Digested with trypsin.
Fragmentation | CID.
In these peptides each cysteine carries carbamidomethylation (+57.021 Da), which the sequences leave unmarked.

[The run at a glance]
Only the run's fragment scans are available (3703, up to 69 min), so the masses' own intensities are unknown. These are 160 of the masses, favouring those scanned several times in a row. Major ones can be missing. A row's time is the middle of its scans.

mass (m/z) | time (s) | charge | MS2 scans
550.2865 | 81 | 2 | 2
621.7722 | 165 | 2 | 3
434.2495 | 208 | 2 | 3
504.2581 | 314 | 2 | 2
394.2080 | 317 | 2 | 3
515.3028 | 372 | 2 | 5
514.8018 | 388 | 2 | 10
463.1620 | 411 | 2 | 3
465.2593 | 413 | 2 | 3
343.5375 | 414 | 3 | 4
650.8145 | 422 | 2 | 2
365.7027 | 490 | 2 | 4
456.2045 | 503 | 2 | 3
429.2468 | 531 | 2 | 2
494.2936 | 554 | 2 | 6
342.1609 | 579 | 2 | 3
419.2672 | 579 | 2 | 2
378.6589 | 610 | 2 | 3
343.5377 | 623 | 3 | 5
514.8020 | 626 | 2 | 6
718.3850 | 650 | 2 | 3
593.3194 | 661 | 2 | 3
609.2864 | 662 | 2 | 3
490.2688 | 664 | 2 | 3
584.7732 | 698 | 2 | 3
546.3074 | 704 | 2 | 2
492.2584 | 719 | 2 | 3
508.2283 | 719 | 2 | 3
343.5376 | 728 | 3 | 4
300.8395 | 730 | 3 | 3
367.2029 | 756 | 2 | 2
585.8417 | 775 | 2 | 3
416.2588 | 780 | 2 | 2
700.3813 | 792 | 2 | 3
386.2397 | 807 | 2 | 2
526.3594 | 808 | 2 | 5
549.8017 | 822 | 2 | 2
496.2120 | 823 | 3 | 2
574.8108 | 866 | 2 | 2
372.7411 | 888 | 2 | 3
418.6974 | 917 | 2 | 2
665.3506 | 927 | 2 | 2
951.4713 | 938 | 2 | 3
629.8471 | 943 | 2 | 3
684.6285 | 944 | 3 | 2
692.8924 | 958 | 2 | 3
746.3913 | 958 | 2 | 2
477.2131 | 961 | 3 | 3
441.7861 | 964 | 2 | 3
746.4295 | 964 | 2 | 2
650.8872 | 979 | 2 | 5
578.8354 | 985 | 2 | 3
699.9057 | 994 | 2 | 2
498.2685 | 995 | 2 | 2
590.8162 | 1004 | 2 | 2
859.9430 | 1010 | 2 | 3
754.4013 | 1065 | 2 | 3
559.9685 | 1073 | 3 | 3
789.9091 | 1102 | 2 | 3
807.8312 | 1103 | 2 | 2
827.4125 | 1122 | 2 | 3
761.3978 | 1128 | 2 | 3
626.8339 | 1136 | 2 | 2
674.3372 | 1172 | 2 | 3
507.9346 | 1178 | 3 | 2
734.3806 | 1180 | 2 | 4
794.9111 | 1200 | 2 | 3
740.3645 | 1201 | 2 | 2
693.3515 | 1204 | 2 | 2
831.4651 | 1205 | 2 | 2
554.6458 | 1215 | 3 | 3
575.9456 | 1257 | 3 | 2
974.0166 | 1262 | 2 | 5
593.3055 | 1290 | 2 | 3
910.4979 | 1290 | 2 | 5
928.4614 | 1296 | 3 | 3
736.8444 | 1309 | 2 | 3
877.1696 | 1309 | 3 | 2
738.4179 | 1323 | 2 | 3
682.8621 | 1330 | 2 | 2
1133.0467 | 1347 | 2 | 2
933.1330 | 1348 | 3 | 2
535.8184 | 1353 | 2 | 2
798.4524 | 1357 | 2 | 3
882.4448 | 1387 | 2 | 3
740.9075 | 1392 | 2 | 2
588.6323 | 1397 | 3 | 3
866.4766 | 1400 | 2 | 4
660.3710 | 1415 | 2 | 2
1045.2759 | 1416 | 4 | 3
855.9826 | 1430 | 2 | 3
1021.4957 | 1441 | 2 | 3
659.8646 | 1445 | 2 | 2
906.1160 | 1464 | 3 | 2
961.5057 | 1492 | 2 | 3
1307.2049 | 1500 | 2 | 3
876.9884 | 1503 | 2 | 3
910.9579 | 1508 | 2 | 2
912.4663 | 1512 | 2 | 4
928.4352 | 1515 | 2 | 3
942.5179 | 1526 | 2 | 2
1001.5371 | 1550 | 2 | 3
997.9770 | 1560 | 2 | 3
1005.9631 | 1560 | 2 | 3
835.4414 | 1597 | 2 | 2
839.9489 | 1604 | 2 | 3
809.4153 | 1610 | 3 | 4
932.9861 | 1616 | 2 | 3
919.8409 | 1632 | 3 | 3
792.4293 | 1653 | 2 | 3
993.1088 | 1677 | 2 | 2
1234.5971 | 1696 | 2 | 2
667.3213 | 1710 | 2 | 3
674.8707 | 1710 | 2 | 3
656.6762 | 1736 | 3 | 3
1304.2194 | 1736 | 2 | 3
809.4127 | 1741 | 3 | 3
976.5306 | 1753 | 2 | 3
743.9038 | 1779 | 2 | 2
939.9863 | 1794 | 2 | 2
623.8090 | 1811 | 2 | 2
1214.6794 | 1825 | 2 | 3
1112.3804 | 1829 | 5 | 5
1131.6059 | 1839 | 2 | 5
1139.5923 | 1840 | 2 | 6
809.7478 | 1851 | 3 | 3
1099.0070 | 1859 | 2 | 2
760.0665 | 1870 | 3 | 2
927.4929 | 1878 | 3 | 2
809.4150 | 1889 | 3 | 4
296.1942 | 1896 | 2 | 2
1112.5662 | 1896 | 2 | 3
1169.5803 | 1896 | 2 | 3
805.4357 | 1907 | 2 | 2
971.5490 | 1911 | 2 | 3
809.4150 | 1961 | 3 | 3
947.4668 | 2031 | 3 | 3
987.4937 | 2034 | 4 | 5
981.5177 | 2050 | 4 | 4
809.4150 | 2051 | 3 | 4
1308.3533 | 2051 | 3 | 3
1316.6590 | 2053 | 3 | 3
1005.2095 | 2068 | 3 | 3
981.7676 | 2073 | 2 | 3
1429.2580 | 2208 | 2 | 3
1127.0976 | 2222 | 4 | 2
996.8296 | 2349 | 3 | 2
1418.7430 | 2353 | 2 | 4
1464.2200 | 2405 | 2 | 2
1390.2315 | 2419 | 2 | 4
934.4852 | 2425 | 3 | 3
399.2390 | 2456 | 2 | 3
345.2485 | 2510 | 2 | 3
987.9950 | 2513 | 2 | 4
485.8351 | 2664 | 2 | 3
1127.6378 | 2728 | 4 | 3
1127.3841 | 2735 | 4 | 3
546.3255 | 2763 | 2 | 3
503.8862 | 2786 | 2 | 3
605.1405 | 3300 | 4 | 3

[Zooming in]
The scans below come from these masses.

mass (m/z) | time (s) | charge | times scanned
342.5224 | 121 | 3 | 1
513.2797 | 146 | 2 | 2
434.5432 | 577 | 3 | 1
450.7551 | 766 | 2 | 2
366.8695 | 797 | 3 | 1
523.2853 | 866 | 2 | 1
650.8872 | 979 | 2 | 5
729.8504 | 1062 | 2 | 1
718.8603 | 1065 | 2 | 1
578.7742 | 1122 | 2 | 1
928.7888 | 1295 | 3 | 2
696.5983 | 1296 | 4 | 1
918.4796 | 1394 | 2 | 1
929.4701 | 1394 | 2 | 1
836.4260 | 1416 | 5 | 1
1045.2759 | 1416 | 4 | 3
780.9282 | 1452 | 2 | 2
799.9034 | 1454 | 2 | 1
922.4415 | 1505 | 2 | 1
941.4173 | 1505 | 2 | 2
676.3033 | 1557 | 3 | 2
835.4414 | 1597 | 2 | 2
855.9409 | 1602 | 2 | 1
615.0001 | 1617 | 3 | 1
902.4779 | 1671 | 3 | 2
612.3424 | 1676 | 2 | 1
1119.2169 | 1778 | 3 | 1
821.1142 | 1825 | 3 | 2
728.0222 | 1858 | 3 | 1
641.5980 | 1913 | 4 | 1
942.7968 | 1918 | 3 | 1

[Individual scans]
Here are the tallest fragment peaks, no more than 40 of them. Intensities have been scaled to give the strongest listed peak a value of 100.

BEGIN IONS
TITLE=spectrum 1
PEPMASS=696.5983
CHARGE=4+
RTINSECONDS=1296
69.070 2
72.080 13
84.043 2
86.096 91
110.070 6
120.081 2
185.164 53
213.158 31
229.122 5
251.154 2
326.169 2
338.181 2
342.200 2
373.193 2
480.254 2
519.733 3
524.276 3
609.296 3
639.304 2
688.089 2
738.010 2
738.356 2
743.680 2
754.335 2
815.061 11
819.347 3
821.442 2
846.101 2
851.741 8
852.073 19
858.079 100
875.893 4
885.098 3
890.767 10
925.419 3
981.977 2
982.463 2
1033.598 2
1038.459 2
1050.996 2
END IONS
Peaks accounted for: imm(V) 72.080, imm(E-H2O) 84.043, imm(L/I) 86.096, imm(H) 110.070, imm(F) 120.081, a2 185.164, b2 213.158, y2 338.181, b3 342.200, int. TLQH 480.254, y8(2+) 519.733, y4 524.276, y5 639.304, y6 754.335, y13(2+) 819.347, b7 821.442, y14(2+) 875.893, y22(3+) 890.767, y15(2+) 925.419, y16(2+) 981.977, b9 1033.598, y8 1038.459
Interpretation: IVETLQHIVLNNQQDFHDDVSYR (firm)

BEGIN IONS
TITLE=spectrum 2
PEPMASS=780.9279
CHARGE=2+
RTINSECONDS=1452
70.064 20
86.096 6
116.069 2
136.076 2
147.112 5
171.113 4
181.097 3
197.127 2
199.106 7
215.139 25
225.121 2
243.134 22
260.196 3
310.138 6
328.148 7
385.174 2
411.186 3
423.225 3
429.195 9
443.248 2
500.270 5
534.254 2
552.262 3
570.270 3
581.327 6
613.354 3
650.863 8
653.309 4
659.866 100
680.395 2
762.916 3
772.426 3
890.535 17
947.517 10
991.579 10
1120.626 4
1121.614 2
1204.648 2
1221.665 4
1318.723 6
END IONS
Peaks accounted for: imm(P) 70.064, imm(L/I) 86.096, imm(Y) 136.076, y1 147.112, int. PT-CO 171.113, int. PT-H2O 181.097, int. PT 199.106, a2 215.139, b2-H2O 225.121, b2 243.134, y2 260.196, int. PTE-H2O 310.138, int. PTE 328.148, b4-H2O 423.225, int. PTET 429.195, b5-H2O 552.262, b5 570.270, y5 581.327, y12-H2O(2+) 650.863, b6-H2O 653.309, y12(2+) 659.866, y6 680.395, y8 890.535, y9 991.579, y10 1120.626, y11-NH3 1204.648, y11 1221.665, y12 1318.723
Interpretation: ELPTETPLVSAYLK (firm)
Likely also present: LEISGLPENAYLLK, charge 2, m/z 780.44; its peaks: b4 443.248, b5 500.270, b6 613.354, y8 947.517

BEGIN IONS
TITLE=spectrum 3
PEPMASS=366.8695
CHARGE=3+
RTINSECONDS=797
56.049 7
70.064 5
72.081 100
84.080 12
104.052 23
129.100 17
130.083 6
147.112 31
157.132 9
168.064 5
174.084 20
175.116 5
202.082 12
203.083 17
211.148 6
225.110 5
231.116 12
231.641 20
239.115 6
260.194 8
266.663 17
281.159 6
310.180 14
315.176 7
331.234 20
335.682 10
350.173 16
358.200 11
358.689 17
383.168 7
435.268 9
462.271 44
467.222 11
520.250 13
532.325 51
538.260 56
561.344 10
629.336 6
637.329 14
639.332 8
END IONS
Peaks accounted for: imm(V) 72.081, imm(K-NH3) 84.080, imm(M) 104.052, y1-H2O 129.100, y1 147.112, int. MA 203.083, b4-H2O(2+) 225.110, int. VM 231.116, y4(2+) 231.641, y2 260.194, y3 331.234, y4 462.271, b4 467.222, b5-H2O 520.250, b5 538.260, y5 561.344, b6 637.329
Interpretation: VHETAVMALK (firm)

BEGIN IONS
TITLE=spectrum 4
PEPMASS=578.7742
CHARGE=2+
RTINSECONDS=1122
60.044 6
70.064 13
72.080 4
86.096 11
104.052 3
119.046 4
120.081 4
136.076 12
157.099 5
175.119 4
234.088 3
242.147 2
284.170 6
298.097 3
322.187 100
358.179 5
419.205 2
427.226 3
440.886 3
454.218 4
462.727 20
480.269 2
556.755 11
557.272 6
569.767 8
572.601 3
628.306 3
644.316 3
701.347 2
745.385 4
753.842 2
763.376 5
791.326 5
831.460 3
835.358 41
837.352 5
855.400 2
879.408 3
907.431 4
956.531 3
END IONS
Peaks accounted for: nothing assigned
Interpretation: not identified

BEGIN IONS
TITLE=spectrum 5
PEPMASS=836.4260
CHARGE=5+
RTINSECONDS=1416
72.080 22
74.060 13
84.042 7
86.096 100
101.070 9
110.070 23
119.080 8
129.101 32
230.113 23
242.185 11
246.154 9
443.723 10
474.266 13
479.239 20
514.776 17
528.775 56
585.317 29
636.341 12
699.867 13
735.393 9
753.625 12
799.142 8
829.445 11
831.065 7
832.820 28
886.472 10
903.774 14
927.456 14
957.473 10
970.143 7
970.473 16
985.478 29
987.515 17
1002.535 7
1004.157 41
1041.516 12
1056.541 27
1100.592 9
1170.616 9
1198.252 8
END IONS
Peaks accounted for: imm(V) 72.080, imm(T) 74.060, imm(L/I) 86.096, imm(Q) 101.070, imm(H) 110.070, int. TQ 230.113, b2 242.185, y2 246.154, b7(2+) 443.723, y4 474.266, b8(2+) 479.239, b9(2+) 528.775, b10(2+) 585.317, b12(2+) 699.867, b13(2+) 735.393, y8 829.445, parent-H2O(5+) 832.820, y9 886.472, y24(3+) 903.774, y25(3+) 927.456, b8 957.473, y26(3+) 970.143, y26(3+) 13C 970.473, y18-NH3(2+) 985.478, y10 987.515, y28(3+) 1041.516, b9 1056.541, y11 1100.592
Interpretation: IKYTHNEAVITQAEVEEVHQFTPFHEITGGNAIVEAR (good)

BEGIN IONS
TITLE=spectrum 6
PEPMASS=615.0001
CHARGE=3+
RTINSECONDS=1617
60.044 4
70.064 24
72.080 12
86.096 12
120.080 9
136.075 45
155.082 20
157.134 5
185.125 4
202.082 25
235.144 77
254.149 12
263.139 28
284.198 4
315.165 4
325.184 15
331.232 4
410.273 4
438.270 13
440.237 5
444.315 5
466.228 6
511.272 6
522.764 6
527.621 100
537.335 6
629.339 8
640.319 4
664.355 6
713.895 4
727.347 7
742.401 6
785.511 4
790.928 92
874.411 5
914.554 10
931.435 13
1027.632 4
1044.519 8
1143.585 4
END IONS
Peaks accounted for: imm(S) 60.044, imm(P) 70.064, imm(V) 72.080, imm(L/I) 86.096, imm(F) 120.080, imm(Y) 136.075, int. PG 155.082, a2 235.144, int. VPG 254.149, b2 263.139, int. VAL 284.198, int. PGVA 325.184, int. PGVAL 438.270, y3 440.237, y8(2+) 466.228, y4 511.272, y9(2+) 522.764, y15(3+) 527.621, int. PGVALV 537.335, y5 640.319, y12(2+) 664.355, y13(2+) 713.895, y6 727.347, y14(2+) 742.401, y15(2+) 790.928, y7 874.411, y8 931.435, y9 1044.519, y10 1143.585
Interpretation: YVPGVALVLGFSEAHQR (firm)
Likely also present: SNIEEVLLALK, charge 2, m/z 614.86; its peaks: b2 202.082, b3 315.165, y3 331.232, y4 444.315, y7 785.511, y8 914.554, y9 1027.632

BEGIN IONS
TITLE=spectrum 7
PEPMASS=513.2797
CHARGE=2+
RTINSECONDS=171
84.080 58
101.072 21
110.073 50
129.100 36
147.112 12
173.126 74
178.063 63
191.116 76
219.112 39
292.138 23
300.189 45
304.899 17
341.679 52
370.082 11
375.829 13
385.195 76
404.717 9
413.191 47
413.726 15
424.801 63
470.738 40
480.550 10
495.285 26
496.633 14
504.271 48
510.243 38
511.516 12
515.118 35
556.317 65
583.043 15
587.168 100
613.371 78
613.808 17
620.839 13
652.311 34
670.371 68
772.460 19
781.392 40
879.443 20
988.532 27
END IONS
Peaks accounted for: imm(K-NH3) 84.080, imm(H) 110.073, y1-H2O 129.100, y1 147.112, a2 191.116, b2 219.112, int. GHP 292.138, a4 385.195, b4 413.191, parent-H2O(2+) 504.271, b5 510.243, b7 652.311, b9 879.443
Interpretation: FAGHPAAQVK (firm)

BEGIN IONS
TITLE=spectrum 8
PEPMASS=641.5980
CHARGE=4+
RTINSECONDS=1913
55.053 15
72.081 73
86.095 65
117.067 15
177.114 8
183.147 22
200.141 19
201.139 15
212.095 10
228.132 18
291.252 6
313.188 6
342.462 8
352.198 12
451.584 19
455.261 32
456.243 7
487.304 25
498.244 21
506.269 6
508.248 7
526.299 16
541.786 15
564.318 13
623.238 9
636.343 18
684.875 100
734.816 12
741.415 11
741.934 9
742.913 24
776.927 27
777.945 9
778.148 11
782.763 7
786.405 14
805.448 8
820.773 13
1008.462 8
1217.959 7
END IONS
Peaks accounted for: imm(V) 72.081, imm(L/I) 86.095, a2 200.141, b2 228.132, b4 455.261, y11(2+) 636.343, y12(2+) 684.875, y13(2+) 741.415, y14(2+) 776.927, y7-NH3 786.405
Interpretation: NLNIWEAAVALPLAFHSVMPNKK (good)

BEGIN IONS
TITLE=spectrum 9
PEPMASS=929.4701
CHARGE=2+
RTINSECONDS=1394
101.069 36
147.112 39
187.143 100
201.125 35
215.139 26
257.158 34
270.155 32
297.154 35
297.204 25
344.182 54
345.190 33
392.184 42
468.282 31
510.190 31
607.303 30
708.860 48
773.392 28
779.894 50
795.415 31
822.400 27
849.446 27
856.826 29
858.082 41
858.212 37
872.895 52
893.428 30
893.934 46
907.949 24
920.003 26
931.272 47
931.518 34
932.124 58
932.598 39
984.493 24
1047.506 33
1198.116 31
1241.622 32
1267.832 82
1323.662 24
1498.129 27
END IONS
Peaks accounted for: nothing assigned
Interpretation: unassigned

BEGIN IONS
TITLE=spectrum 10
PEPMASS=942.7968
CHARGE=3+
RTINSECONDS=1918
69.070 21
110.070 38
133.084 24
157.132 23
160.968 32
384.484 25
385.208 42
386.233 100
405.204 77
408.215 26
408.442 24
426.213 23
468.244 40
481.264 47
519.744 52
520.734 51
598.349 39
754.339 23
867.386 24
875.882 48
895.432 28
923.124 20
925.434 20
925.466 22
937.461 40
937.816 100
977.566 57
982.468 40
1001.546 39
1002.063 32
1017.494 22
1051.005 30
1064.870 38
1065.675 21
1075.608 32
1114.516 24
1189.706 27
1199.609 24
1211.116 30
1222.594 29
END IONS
Peaks accounted for: imm(H) 110.070, b3 385.208, b4-H2O 468.244, y8(2+) 519.744, y6 754.339, y14-NH3(2+) 867.386, y14(2+) 875.882, y15(2+) 925.434, y18(2+) 1114.516, b10 1189.706
Interpretation: [Carbamyl]-IVETLQHIVLNNQQDFHDDVSYR (tentative)

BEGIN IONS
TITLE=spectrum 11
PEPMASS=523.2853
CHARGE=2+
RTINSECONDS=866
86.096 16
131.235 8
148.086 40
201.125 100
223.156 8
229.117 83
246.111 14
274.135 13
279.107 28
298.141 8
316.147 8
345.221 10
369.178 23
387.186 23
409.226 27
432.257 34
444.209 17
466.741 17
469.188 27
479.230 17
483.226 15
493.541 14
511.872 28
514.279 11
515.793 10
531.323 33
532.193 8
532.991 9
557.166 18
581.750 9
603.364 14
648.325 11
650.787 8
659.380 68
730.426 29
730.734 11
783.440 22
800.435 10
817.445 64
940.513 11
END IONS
Peaks accounted for: imm(L/I) 86.096, a2 201.125, b2 229.117, b3-H2O 298.141, b3 316.147, y3 345.221, b4-H2O 369.178, b4 387.186, y9(2+) 409.226, y4 432.257, b5 444.209, parent-H2O(2+) 514.279, y5 531.323, y7 659.380, y8 730.426, y9-NH3 800.435, y9 817.445
Interpretation: DLSAGAVSAVR (firm)

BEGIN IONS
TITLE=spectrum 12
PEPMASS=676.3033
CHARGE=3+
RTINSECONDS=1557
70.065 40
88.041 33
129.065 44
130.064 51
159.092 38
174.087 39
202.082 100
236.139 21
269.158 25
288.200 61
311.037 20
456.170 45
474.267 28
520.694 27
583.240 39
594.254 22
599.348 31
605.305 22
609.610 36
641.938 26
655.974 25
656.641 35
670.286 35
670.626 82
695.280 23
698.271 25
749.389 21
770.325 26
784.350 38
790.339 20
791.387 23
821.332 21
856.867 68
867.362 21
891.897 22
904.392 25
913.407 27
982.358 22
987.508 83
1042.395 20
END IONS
Peaks accounted for: nothing assigned
Interpretation: unidentified

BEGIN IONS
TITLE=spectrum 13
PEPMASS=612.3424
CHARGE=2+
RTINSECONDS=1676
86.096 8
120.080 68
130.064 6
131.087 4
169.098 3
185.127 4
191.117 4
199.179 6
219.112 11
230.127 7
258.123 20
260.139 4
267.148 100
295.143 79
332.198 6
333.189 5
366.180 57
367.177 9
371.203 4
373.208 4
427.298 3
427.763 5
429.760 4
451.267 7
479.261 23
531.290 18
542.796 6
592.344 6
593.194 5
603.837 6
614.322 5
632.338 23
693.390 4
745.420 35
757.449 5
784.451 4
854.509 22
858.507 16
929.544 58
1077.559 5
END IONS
Peaks accounted for: imm(L/I) 86.096, imm(F) 120.080, int. AL 185.127, int. FA-CO 191.117, int. FA 219.112, a2 267.148, b2 295.143, int. FAL 332.198, y2 333.189, b3 366.180, y6(2+) 373.208, y7(2+) 429.760, a4 451.267, b4 479.261, y4 531.290, b5 592.344, parent-NH3(2+) 603.837, y5-H2O 614.322, y5 632.338, b6 693.390, y6 745.420, y7 858.507, y8 929.544, b9 1077.559
Interpretation: FFALLTPTWK (firm)

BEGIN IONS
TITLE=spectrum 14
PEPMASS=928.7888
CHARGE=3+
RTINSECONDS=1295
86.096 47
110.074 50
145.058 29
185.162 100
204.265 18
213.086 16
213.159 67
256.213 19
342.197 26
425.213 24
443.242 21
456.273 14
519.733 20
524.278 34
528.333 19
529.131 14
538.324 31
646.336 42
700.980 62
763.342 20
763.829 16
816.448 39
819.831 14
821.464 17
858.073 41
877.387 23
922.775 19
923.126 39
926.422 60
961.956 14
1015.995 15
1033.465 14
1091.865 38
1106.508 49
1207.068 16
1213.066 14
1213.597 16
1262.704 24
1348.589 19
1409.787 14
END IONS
Peaks accounted for: imm(L/I) 86.096, imm(H) 110.074, a2 185.162, b2 213.159, b3 342.197, y3 425.213, b4 443.242, y8(2+) 519.733, y4 524.278, b5-H2O 538.324, b14(2+) 816.448, y13(2+) 819.831, b7 821.464, y21(3+) 858.073, parent-H2O(3+) 922.775, parent-NH3(3+) 923.126, y18-NH3(2+) 1106.508, y20-H2O(2+) 1213.066
Interpretation: IVETLQHIVLN[Deamidated]NQQDFHDDVSYR (speculative); IVETLQHIVLNN[Deamidated]QQDFHDDVSYR (speculative); IVETLQHIVLNNQQ[Deamidated]DFHDDVSYR (speculative); IVETLQHIVLNNQ[Deamidated]QDFHDDVSYR (speculative)
The fragments leave the site open.

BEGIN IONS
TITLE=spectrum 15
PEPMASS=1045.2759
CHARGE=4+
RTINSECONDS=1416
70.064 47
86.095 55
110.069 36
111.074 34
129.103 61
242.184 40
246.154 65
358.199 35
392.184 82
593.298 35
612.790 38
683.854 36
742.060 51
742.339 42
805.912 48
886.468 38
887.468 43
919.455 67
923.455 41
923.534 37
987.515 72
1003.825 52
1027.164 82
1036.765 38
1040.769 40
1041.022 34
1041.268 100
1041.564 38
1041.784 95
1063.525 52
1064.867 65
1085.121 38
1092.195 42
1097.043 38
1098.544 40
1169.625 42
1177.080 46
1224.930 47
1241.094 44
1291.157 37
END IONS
Same neutral mass as scan 5, at another charge and at about the same time. Shared peaks include scan 5's b2, y2, y9 and y10.
Peaks accounted for: imm(P) 70.064, imm(L/I) 86.095, imm(H) 110.069, b2 242.184, y2 246.154, y13(2+) 683.854, y15(2+) 805.912, y9 886.468, y10 987.515, y27(3+) 1003.825, parent-H2O(4+) 1040.769, parent-NH3(4+) 1041.022, parent-NH3(4+) 13C 1041.268, b10 1169.625, y33(3+) 1224.930, y22(2+) 1241.094
Interpretation: IKYTHNEAVITQAEVEEVHQFTPFHEITGGNAIVEAR (good)

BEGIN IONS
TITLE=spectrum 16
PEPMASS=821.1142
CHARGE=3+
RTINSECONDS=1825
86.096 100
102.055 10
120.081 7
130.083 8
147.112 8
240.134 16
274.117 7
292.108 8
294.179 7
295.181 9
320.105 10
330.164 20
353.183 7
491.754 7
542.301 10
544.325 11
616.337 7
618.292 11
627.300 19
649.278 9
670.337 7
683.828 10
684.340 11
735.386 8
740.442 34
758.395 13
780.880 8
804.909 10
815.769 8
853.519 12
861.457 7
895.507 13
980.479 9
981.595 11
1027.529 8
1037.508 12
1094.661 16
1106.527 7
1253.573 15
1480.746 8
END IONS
Peaks accounted for: imm(L/I) 86.096, imm(E) 102.055, imm(F) 120.081, y1-NH3 130.083, y1 147.112, y2 294.179, int. SEL 330.164, b6(2+) 353.183, b5 542.301, y4 544.325, b11-H2O(2+) 618.292, b11(2+) 627.300, b12(2+) 683.828, y6 740.442, y7 853.519, b8 980.479, y8 981.595, b18(2+) 1027.529, b9 1037.508, y9 1094.661, b10-H2O 1106.527, b11 1253.573
Interpretation: RGSLQYQFGSELLQLPVHLFK via the M+1 peak (good)

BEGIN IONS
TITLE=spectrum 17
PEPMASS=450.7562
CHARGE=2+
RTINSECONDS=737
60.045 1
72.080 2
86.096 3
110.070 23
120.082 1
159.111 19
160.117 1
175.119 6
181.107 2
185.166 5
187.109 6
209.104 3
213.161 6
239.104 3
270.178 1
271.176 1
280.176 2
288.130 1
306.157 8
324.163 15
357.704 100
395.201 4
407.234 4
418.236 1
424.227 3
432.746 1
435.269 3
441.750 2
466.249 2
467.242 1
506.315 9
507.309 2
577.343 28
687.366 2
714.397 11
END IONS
Peaks accounted for: a1 60.045, imm(V) 72.080, imm(L/I) 86.096, imm(H) 110.070, imm(F) 120.082, a2 159.111, y1 175.119, int. HA-CO 181.107, b2 187.109, int. HA 209.104, y2-NH3 271.176, b3-H2O 306.157, b3 324.163, y6(2+) 357.704, b4 395.201, y7(2+) 407.234, y3-NH3 418.236, y3 435.269, parent-H2O(2+) 441.750, b5 466.249, y4 506.315, y5 577.343, y6 714.397
Interpretation: SVHAAFIR (firm)

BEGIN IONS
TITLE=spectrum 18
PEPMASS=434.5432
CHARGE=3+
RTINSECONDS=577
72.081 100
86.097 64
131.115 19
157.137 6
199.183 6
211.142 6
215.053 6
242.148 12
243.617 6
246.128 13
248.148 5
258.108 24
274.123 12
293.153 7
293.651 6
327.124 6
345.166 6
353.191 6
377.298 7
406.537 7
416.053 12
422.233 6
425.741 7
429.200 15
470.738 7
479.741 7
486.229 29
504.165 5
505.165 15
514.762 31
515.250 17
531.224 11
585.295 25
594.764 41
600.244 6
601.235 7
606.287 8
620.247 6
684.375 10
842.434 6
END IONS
Peaks accounted for: imm(V) 72.081, y4(2+) 243.617, y5(2+) 293.153, y3-H2O 353.191, y4 486.229, y5 585.295
Interpretation: APKM[Oxidation]ESGVDSHK (tentative)

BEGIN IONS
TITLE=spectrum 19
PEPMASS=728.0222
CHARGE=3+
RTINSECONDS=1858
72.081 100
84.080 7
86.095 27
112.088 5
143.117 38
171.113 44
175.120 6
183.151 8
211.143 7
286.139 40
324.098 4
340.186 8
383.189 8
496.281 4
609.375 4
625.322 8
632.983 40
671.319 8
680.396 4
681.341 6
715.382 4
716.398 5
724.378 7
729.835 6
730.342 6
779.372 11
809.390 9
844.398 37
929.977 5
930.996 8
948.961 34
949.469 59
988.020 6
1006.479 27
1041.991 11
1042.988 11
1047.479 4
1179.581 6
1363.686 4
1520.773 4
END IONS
Peaks accounted for: nothing assigned
Interpretation: unidentified

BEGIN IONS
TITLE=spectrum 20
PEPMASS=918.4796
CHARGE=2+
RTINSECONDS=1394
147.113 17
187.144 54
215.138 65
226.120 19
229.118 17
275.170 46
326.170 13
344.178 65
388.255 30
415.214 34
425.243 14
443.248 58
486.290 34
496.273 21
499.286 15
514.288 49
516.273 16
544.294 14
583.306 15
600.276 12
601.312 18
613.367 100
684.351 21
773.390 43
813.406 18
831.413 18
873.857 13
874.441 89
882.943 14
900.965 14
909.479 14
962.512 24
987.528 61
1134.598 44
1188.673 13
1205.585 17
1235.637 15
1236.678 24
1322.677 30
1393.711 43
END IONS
Peaks accounted for: y1 147.113, a2 187.144, b2 215.138, int. PQ 226.120, int. EV 229.118, y2 275.170, b3-H2O 326.170, b3 344.178, y3 388.255, b4-H2O 425.243, b4 443.248, a5 486.290, b5-H2O 496.273, y4-NH3 499.286, b5 514.288, b6-H2O 583.306, b6 601.312, y5 613.367, b7-H2O 684.351, y6 773.390, b8-H2O 831.413, y7 874.441, parent-H2O(2+) 909.479, b9 962.512, y8 987.528, y9 1134.598, b11-H2O 1205.585, y10 1235.637, y11 1322.677, y12 1393.711
Interpretation: TLEVASTFLTCPQIQK (firm)

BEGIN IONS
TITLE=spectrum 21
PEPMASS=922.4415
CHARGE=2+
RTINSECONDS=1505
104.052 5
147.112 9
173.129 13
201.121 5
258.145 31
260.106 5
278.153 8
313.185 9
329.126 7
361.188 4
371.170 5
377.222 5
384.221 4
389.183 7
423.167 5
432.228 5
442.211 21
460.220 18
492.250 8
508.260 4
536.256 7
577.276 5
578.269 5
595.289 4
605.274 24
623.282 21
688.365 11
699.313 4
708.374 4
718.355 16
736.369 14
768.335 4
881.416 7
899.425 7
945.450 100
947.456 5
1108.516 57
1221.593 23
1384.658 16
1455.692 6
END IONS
Peaks accounted for: imm(M) 104.052, y1 147.112, a2 173.129, b2 201.121, b3 258.145, int. GMA 260.106, y2 278.153, a4 361.188, b4-H2O 371.170, y3 377.222, b4 389.183, int. GMAY 423.167, a5 432.228, b5-H2O 442.211, b5 460.220, y4 492.250, a6 595.289, b6-H2O 605.274, b6 623.282, y6 688.365, a7 708.374, b7-H2O 718.355, b7 736.369, b8-H2O 881.416, b8 899.425, y8 945.450, y9 1108.516, y10 1221.593, y11 1384.658, y12 1455.692
Interpretation: SIGMAYIYPCPVDVMK (firm)

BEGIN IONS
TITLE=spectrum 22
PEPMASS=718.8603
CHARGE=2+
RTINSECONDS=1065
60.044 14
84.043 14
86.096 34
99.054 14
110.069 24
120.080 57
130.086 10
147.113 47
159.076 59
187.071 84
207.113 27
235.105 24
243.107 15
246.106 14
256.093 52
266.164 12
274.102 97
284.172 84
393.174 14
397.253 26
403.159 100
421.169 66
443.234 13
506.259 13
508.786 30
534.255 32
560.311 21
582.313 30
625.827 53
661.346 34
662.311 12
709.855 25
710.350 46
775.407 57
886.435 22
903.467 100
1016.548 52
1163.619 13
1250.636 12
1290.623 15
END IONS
Peaks accounted for: imm(S) 60.044, imm(L/I) 86.096, imm(H) 110.069, imm(F) 120.080, y1-NH3 130.086, y1 147.113, a2 159.076, b2 187.071, int. SF-CO 207.113, int. SF 235.105, int. QN 243.107, a3 246.106, b3-H2O 256.093, b3 274.102, y2 284.172, a4 393.174, y3 397.253, b4-H2O 403.159, b4 421.169, y7-H2O(2+) 443.234, a5 506.259, b5 534.255, y4 560.311, y9(2+) 582.313, y10(2+) 625.827, y11(2+) 661.346, b6 662.311, parent-H2O(2+) 709.855, parent-NH3(2+) 710.350, y6 775.407, y7-NH3 886.435, y7 903.467, y8 1016.548, y9 1163.619, y10 1250.636
Interpretation: DASFIQNTYLHK (firm)

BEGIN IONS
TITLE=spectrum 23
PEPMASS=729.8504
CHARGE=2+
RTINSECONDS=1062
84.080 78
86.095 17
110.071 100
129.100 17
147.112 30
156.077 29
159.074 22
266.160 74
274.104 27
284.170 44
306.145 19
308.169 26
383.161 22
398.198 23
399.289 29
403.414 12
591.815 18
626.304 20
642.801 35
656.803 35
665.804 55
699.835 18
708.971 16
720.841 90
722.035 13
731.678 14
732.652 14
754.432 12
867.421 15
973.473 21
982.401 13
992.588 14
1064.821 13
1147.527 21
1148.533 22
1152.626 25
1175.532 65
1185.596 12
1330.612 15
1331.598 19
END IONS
Peaks accounted for: nothing assigned
Interpretation: no confident match

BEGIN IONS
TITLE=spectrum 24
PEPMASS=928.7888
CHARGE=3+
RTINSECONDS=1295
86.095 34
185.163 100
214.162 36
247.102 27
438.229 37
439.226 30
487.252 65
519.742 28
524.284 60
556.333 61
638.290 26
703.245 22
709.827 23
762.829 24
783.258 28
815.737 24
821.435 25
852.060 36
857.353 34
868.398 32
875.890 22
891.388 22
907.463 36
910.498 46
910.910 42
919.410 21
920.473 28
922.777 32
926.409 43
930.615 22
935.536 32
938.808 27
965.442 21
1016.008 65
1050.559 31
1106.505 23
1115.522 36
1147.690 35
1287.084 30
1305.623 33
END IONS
Peaks accounted for: nothing assigned
Interpretation: unidentified

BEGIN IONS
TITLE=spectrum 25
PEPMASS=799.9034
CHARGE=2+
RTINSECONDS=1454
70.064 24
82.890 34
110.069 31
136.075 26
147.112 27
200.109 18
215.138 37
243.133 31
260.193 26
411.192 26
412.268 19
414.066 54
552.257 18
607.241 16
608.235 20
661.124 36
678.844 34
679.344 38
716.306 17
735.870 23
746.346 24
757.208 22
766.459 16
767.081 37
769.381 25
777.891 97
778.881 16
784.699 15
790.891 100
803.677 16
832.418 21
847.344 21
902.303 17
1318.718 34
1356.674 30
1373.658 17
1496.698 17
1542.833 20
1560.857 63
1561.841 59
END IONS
Peaks accounted for: nothing assigned
Interpretation: not identified

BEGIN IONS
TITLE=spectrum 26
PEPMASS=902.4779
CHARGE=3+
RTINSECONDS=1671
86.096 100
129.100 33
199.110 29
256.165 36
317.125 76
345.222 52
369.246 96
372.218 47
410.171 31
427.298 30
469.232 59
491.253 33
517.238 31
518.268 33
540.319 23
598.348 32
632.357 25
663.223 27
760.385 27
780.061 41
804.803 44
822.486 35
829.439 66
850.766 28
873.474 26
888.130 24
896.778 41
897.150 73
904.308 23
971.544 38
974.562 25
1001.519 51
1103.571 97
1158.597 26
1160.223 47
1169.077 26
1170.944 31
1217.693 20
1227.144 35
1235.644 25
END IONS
Peaks accounted for: imm(L/I) 86.096, a1 129.100, b2 256.165, b3 369.246, y5 518.268, y7 760.385, y8 873.474, y9 1001.519, y20(2+) 1103.571, b20(2+) 1158.597, y21(2+) 1169.077
Interpretation: [Carbamyl]-IVLMPVHTDADIDKIQLEIQAGSR (tentative)

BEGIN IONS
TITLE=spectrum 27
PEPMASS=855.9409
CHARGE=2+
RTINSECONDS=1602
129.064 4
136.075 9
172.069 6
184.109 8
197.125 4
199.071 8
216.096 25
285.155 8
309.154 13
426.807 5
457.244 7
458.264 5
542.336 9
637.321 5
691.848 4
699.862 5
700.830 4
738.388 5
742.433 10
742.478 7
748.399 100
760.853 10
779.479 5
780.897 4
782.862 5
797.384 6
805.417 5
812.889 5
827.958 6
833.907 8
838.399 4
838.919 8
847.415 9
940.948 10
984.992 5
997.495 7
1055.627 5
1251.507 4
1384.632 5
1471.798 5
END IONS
Peaks accounted for: imm(Y) 136.075, b2-NH3 199.071, b2 216.096, a3 285.155, int. NPP 309.154, y3 457.244, b6 637.321, y12(2+) 699.862, b7 738.388, y13(2+) 748.399, y14(2+) 805.417, parent-NH3(2+) 847.415
Interpretation: TNPPNITQFAAVYFK (good)

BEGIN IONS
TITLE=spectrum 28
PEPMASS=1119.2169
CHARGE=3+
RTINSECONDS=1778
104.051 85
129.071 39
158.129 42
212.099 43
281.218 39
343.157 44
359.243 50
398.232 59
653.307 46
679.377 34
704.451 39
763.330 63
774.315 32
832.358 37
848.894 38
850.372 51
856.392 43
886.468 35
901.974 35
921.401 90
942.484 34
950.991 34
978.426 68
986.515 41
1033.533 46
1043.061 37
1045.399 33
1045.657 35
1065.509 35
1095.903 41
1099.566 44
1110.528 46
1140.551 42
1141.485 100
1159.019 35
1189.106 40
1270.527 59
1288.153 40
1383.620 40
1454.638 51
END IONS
Peaks accounted for: nothing assigned
Interpretation: unidentified
Some peaks fit a peptide that may have been co-isolated: VLGAHILGPGAGEMVNEAALALEYGASCEDIAR, charge 3, m/z 1118.88; its peaks: y3 359.243, b7 704.451, y7 850.372, y9 978.426, y12 1383.620

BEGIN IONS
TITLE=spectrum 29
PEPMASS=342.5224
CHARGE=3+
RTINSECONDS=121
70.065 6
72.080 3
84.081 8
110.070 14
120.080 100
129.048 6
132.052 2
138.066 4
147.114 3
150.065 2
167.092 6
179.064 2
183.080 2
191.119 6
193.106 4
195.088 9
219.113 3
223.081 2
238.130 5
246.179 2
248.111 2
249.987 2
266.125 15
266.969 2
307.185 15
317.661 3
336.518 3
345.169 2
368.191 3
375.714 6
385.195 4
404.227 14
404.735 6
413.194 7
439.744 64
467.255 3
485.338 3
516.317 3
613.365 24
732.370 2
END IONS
The same neutral mass as scan 7, at another charge. Recurring here: scan 7's b2, b4 and y1.
Peaks accounted for: imm(P) 70.065, imm(V) 72.080, imm(K-NH3) 84.081, imm(H) 110.070, imm(F) 120.080, y1 147.114, int. GH-CO 167.092, a2 191.119, int. GH 195.088, b2 219.113, y2 246.179, int. AGH 266.125, y6(2+) 307.185, b7-H2O(2+) 317.661, parent-H2O(3+) 336.518, int. PAAQ 368.191, y7(2+) 375.714, a4 385.195, y8(2+) 404.227, b4 413.194, y9(2+) 439.744, y5 516.317, y6 613.365
Interpretation: FAGHPAAQVK (firm)

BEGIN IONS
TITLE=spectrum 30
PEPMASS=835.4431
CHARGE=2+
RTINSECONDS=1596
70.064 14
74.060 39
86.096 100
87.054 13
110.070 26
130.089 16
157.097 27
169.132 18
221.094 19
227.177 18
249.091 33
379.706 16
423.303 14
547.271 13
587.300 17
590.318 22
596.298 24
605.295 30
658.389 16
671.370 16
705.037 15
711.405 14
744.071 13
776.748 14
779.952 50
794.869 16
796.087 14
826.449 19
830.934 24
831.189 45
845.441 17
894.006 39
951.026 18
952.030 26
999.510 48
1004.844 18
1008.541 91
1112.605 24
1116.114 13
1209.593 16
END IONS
Peaks accounted for: imm(P) 70.064, imm(T) 74.060, imm(L/I) 86.096, a2 221.094, b2 249.091, b6 671.370, y13(2+) 711.405, parent-H2O(2+) 826.449, y9 999.510, y10 1112.605
Interpretation: M[Oxidation]TPVLLPEAVPDIMK (tentative)

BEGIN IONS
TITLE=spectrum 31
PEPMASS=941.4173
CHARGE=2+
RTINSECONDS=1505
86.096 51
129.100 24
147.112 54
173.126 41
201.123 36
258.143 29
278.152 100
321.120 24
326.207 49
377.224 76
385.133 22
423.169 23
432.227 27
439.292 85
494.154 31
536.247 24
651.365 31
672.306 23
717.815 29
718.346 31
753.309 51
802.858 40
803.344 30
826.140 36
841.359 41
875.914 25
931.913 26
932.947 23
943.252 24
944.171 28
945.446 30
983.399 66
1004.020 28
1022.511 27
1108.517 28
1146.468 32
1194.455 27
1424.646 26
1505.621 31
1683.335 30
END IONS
Peaks accounted for: imm(L/I) 86.096, y1 147.112, a2 173.126, b2 201.123, b3 258.143, y2 278.152, y3 377.224, int. GMAY 423.169, b7-H2O 718.346, y14(2+) 841.359, y8 983.399, y9 1146.468, b13 1505.621
Interpretation: SIGMAYIYPCPVDVMK with a calcium ion in place of two protons (+37.947 Da) (unlocalised) (tentative)

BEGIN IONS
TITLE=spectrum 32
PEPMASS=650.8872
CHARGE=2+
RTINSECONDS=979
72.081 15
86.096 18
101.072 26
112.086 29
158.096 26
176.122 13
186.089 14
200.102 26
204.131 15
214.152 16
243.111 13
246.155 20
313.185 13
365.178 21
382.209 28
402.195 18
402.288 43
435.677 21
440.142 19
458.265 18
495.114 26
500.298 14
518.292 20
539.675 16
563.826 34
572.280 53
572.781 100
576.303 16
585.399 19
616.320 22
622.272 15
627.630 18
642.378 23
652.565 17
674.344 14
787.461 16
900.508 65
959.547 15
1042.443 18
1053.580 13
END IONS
Peaks accounted for: nothing assigned
Interpretation: unidentified

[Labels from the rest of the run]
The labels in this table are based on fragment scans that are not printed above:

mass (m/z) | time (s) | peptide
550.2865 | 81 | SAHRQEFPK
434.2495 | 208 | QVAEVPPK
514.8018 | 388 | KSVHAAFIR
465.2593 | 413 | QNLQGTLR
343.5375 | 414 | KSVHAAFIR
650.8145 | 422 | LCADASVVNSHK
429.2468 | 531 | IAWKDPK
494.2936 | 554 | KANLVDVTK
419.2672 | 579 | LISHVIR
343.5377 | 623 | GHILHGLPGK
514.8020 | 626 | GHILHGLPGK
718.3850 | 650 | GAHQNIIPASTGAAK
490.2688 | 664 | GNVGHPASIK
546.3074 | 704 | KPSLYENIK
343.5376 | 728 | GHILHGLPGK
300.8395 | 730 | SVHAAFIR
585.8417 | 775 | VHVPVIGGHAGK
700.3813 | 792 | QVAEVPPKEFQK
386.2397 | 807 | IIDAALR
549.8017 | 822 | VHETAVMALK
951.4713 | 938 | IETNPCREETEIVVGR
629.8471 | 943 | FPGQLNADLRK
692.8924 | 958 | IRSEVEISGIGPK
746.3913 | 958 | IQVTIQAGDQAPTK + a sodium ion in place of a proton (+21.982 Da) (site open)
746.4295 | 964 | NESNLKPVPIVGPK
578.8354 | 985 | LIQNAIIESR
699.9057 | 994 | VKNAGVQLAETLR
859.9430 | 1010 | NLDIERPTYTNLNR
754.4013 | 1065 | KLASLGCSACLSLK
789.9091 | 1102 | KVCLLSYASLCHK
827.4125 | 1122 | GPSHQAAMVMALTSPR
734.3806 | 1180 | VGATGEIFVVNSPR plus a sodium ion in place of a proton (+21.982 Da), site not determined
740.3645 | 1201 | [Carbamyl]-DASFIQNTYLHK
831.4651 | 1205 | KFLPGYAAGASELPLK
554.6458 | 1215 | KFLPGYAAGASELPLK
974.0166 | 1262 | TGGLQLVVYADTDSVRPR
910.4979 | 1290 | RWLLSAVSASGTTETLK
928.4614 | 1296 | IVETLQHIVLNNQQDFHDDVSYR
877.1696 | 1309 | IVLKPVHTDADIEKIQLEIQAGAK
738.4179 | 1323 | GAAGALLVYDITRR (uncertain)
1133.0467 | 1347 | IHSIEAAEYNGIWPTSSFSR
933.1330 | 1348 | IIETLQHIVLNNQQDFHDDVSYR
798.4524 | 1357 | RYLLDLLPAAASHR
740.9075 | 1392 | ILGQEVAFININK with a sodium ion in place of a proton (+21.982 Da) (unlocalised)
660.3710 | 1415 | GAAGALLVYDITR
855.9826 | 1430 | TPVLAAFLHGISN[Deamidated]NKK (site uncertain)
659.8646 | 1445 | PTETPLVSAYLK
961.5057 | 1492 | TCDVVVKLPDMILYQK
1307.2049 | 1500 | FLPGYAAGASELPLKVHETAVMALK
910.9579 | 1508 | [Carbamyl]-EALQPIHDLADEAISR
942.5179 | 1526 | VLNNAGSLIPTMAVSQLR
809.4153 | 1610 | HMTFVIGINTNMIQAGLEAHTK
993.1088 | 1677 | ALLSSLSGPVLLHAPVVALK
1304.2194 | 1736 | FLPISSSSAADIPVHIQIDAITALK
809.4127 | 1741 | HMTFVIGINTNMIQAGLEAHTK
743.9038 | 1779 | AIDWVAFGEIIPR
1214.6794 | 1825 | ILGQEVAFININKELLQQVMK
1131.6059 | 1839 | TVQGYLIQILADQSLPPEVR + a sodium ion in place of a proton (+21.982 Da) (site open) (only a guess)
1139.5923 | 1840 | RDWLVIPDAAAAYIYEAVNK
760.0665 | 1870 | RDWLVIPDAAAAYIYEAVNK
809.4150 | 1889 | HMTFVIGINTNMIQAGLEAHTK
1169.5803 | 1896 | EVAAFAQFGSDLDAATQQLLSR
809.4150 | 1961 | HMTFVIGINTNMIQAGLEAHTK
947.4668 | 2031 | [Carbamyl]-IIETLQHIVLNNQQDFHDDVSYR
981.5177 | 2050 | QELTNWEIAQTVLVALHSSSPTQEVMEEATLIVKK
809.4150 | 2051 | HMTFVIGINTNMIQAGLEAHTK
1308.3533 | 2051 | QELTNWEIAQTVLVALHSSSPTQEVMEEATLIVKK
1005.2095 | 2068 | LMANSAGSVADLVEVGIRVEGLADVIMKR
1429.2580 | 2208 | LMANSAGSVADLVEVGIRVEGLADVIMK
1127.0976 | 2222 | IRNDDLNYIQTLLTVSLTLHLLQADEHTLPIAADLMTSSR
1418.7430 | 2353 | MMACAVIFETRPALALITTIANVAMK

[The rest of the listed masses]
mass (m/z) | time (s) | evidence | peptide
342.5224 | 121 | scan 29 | FAGHPAAQVK
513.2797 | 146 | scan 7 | FAGHPAAQVK
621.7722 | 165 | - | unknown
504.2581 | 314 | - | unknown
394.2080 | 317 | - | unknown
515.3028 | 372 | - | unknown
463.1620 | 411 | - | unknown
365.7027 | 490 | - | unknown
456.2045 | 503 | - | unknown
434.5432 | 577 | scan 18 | APKM[Oxidation]ESGVDSHK (uncertain)
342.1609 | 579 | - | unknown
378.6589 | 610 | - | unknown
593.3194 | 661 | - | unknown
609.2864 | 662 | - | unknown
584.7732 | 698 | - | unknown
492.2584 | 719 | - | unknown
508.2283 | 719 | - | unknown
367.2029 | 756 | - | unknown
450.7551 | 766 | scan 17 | SVHAAFIR
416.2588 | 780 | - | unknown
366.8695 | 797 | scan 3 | VHETAVMALK
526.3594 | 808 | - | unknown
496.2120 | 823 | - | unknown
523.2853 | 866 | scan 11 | DLSAGAVSAVR
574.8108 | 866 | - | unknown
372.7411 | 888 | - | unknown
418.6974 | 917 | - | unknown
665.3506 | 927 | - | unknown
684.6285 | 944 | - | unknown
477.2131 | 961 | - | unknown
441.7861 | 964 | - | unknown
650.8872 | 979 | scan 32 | unknown
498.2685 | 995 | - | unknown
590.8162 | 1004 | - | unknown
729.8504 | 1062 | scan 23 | unknown
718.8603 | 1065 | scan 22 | DASFIQNTYLHK
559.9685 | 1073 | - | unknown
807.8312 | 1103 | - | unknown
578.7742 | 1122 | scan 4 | unknown
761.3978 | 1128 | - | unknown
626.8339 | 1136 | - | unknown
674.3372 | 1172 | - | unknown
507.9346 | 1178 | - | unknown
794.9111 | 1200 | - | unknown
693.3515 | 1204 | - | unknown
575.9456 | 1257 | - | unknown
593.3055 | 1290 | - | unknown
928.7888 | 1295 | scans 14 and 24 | IVETLQHIVLN[Deamidated]NQQDFHDDVSYR (only a guess)
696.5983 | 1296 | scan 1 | IVETLQHIVLNNQQDFHDDVSYR
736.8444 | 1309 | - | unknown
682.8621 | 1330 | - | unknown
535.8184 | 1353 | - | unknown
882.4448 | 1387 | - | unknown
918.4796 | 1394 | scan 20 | TLEVASTFLTCPQIQK
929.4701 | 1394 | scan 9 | unknown
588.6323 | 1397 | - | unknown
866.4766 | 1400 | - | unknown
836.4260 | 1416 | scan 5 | IKYTHNEAVITQAEVEEVHQFTPFHEITGGNAIVEAR
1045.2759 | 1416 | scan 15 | IKYTHNEAVITQAEVEEVHQFTPFHEITGGNAIVEAR
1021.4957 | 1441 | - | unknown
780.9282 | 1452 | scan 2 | ELPTETPLVSAYLK
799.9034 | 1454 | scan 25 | unknown
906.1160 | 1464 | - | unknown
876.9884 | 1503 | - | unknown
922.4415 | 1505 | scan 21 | SIGMAYIYPCPVDVMK
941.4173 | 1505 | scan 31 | SIGMAYIYPCPVDVMK, carrying a calcium ion in place of two protons (+37.947 Da) at an undetermined site (only a guess)
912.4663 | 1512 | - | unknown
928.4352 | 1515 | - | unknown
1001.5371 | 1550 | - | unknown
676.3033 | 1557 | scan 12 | unknown
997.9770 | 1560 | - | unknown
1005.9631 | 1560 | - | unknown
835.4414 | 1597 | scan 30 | M[Oxidation]TPVLLPEAVPDIMK (uncertain)
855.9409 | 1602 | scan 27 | TNPPNITQFAAVYFK
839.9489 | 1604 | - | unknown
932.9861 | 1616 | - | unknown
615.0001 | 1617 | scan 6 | YVPGVALVLGFSEAHQR
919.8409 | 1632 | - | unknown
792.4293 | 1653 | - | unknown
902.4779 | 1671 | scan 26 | [Carbamyl]-IVLMPVHTDADIDKIQLEIQAGSR (only a guess)
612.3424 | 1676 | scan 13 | FFALLTPTWK
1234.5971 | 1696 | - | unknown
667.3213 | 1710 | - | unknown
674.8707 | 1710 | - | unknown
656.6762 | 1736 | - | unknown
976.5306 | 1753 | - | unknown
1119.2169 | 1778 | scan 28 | unknown
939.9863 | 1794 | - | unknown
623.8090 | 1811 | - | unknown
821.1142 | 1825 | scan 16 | RGSLQYQFGSELLQLPVHLFK via the M+1 peak
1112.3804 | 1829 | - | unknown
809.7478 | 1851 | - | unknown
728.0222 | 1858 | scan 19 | unknown
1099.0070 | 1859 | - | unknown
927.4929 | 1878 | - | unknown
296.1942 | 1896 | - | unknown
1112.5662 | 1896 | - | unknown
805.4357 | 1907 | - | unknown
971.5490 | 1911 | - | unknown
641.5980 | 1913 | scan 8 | NLNIWEAAVALPLAFHSVMPNKK
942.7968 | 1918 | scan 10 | [Carbamyl]-IVETLQHIVLNNQQDFHDDVSYR (only a guess)
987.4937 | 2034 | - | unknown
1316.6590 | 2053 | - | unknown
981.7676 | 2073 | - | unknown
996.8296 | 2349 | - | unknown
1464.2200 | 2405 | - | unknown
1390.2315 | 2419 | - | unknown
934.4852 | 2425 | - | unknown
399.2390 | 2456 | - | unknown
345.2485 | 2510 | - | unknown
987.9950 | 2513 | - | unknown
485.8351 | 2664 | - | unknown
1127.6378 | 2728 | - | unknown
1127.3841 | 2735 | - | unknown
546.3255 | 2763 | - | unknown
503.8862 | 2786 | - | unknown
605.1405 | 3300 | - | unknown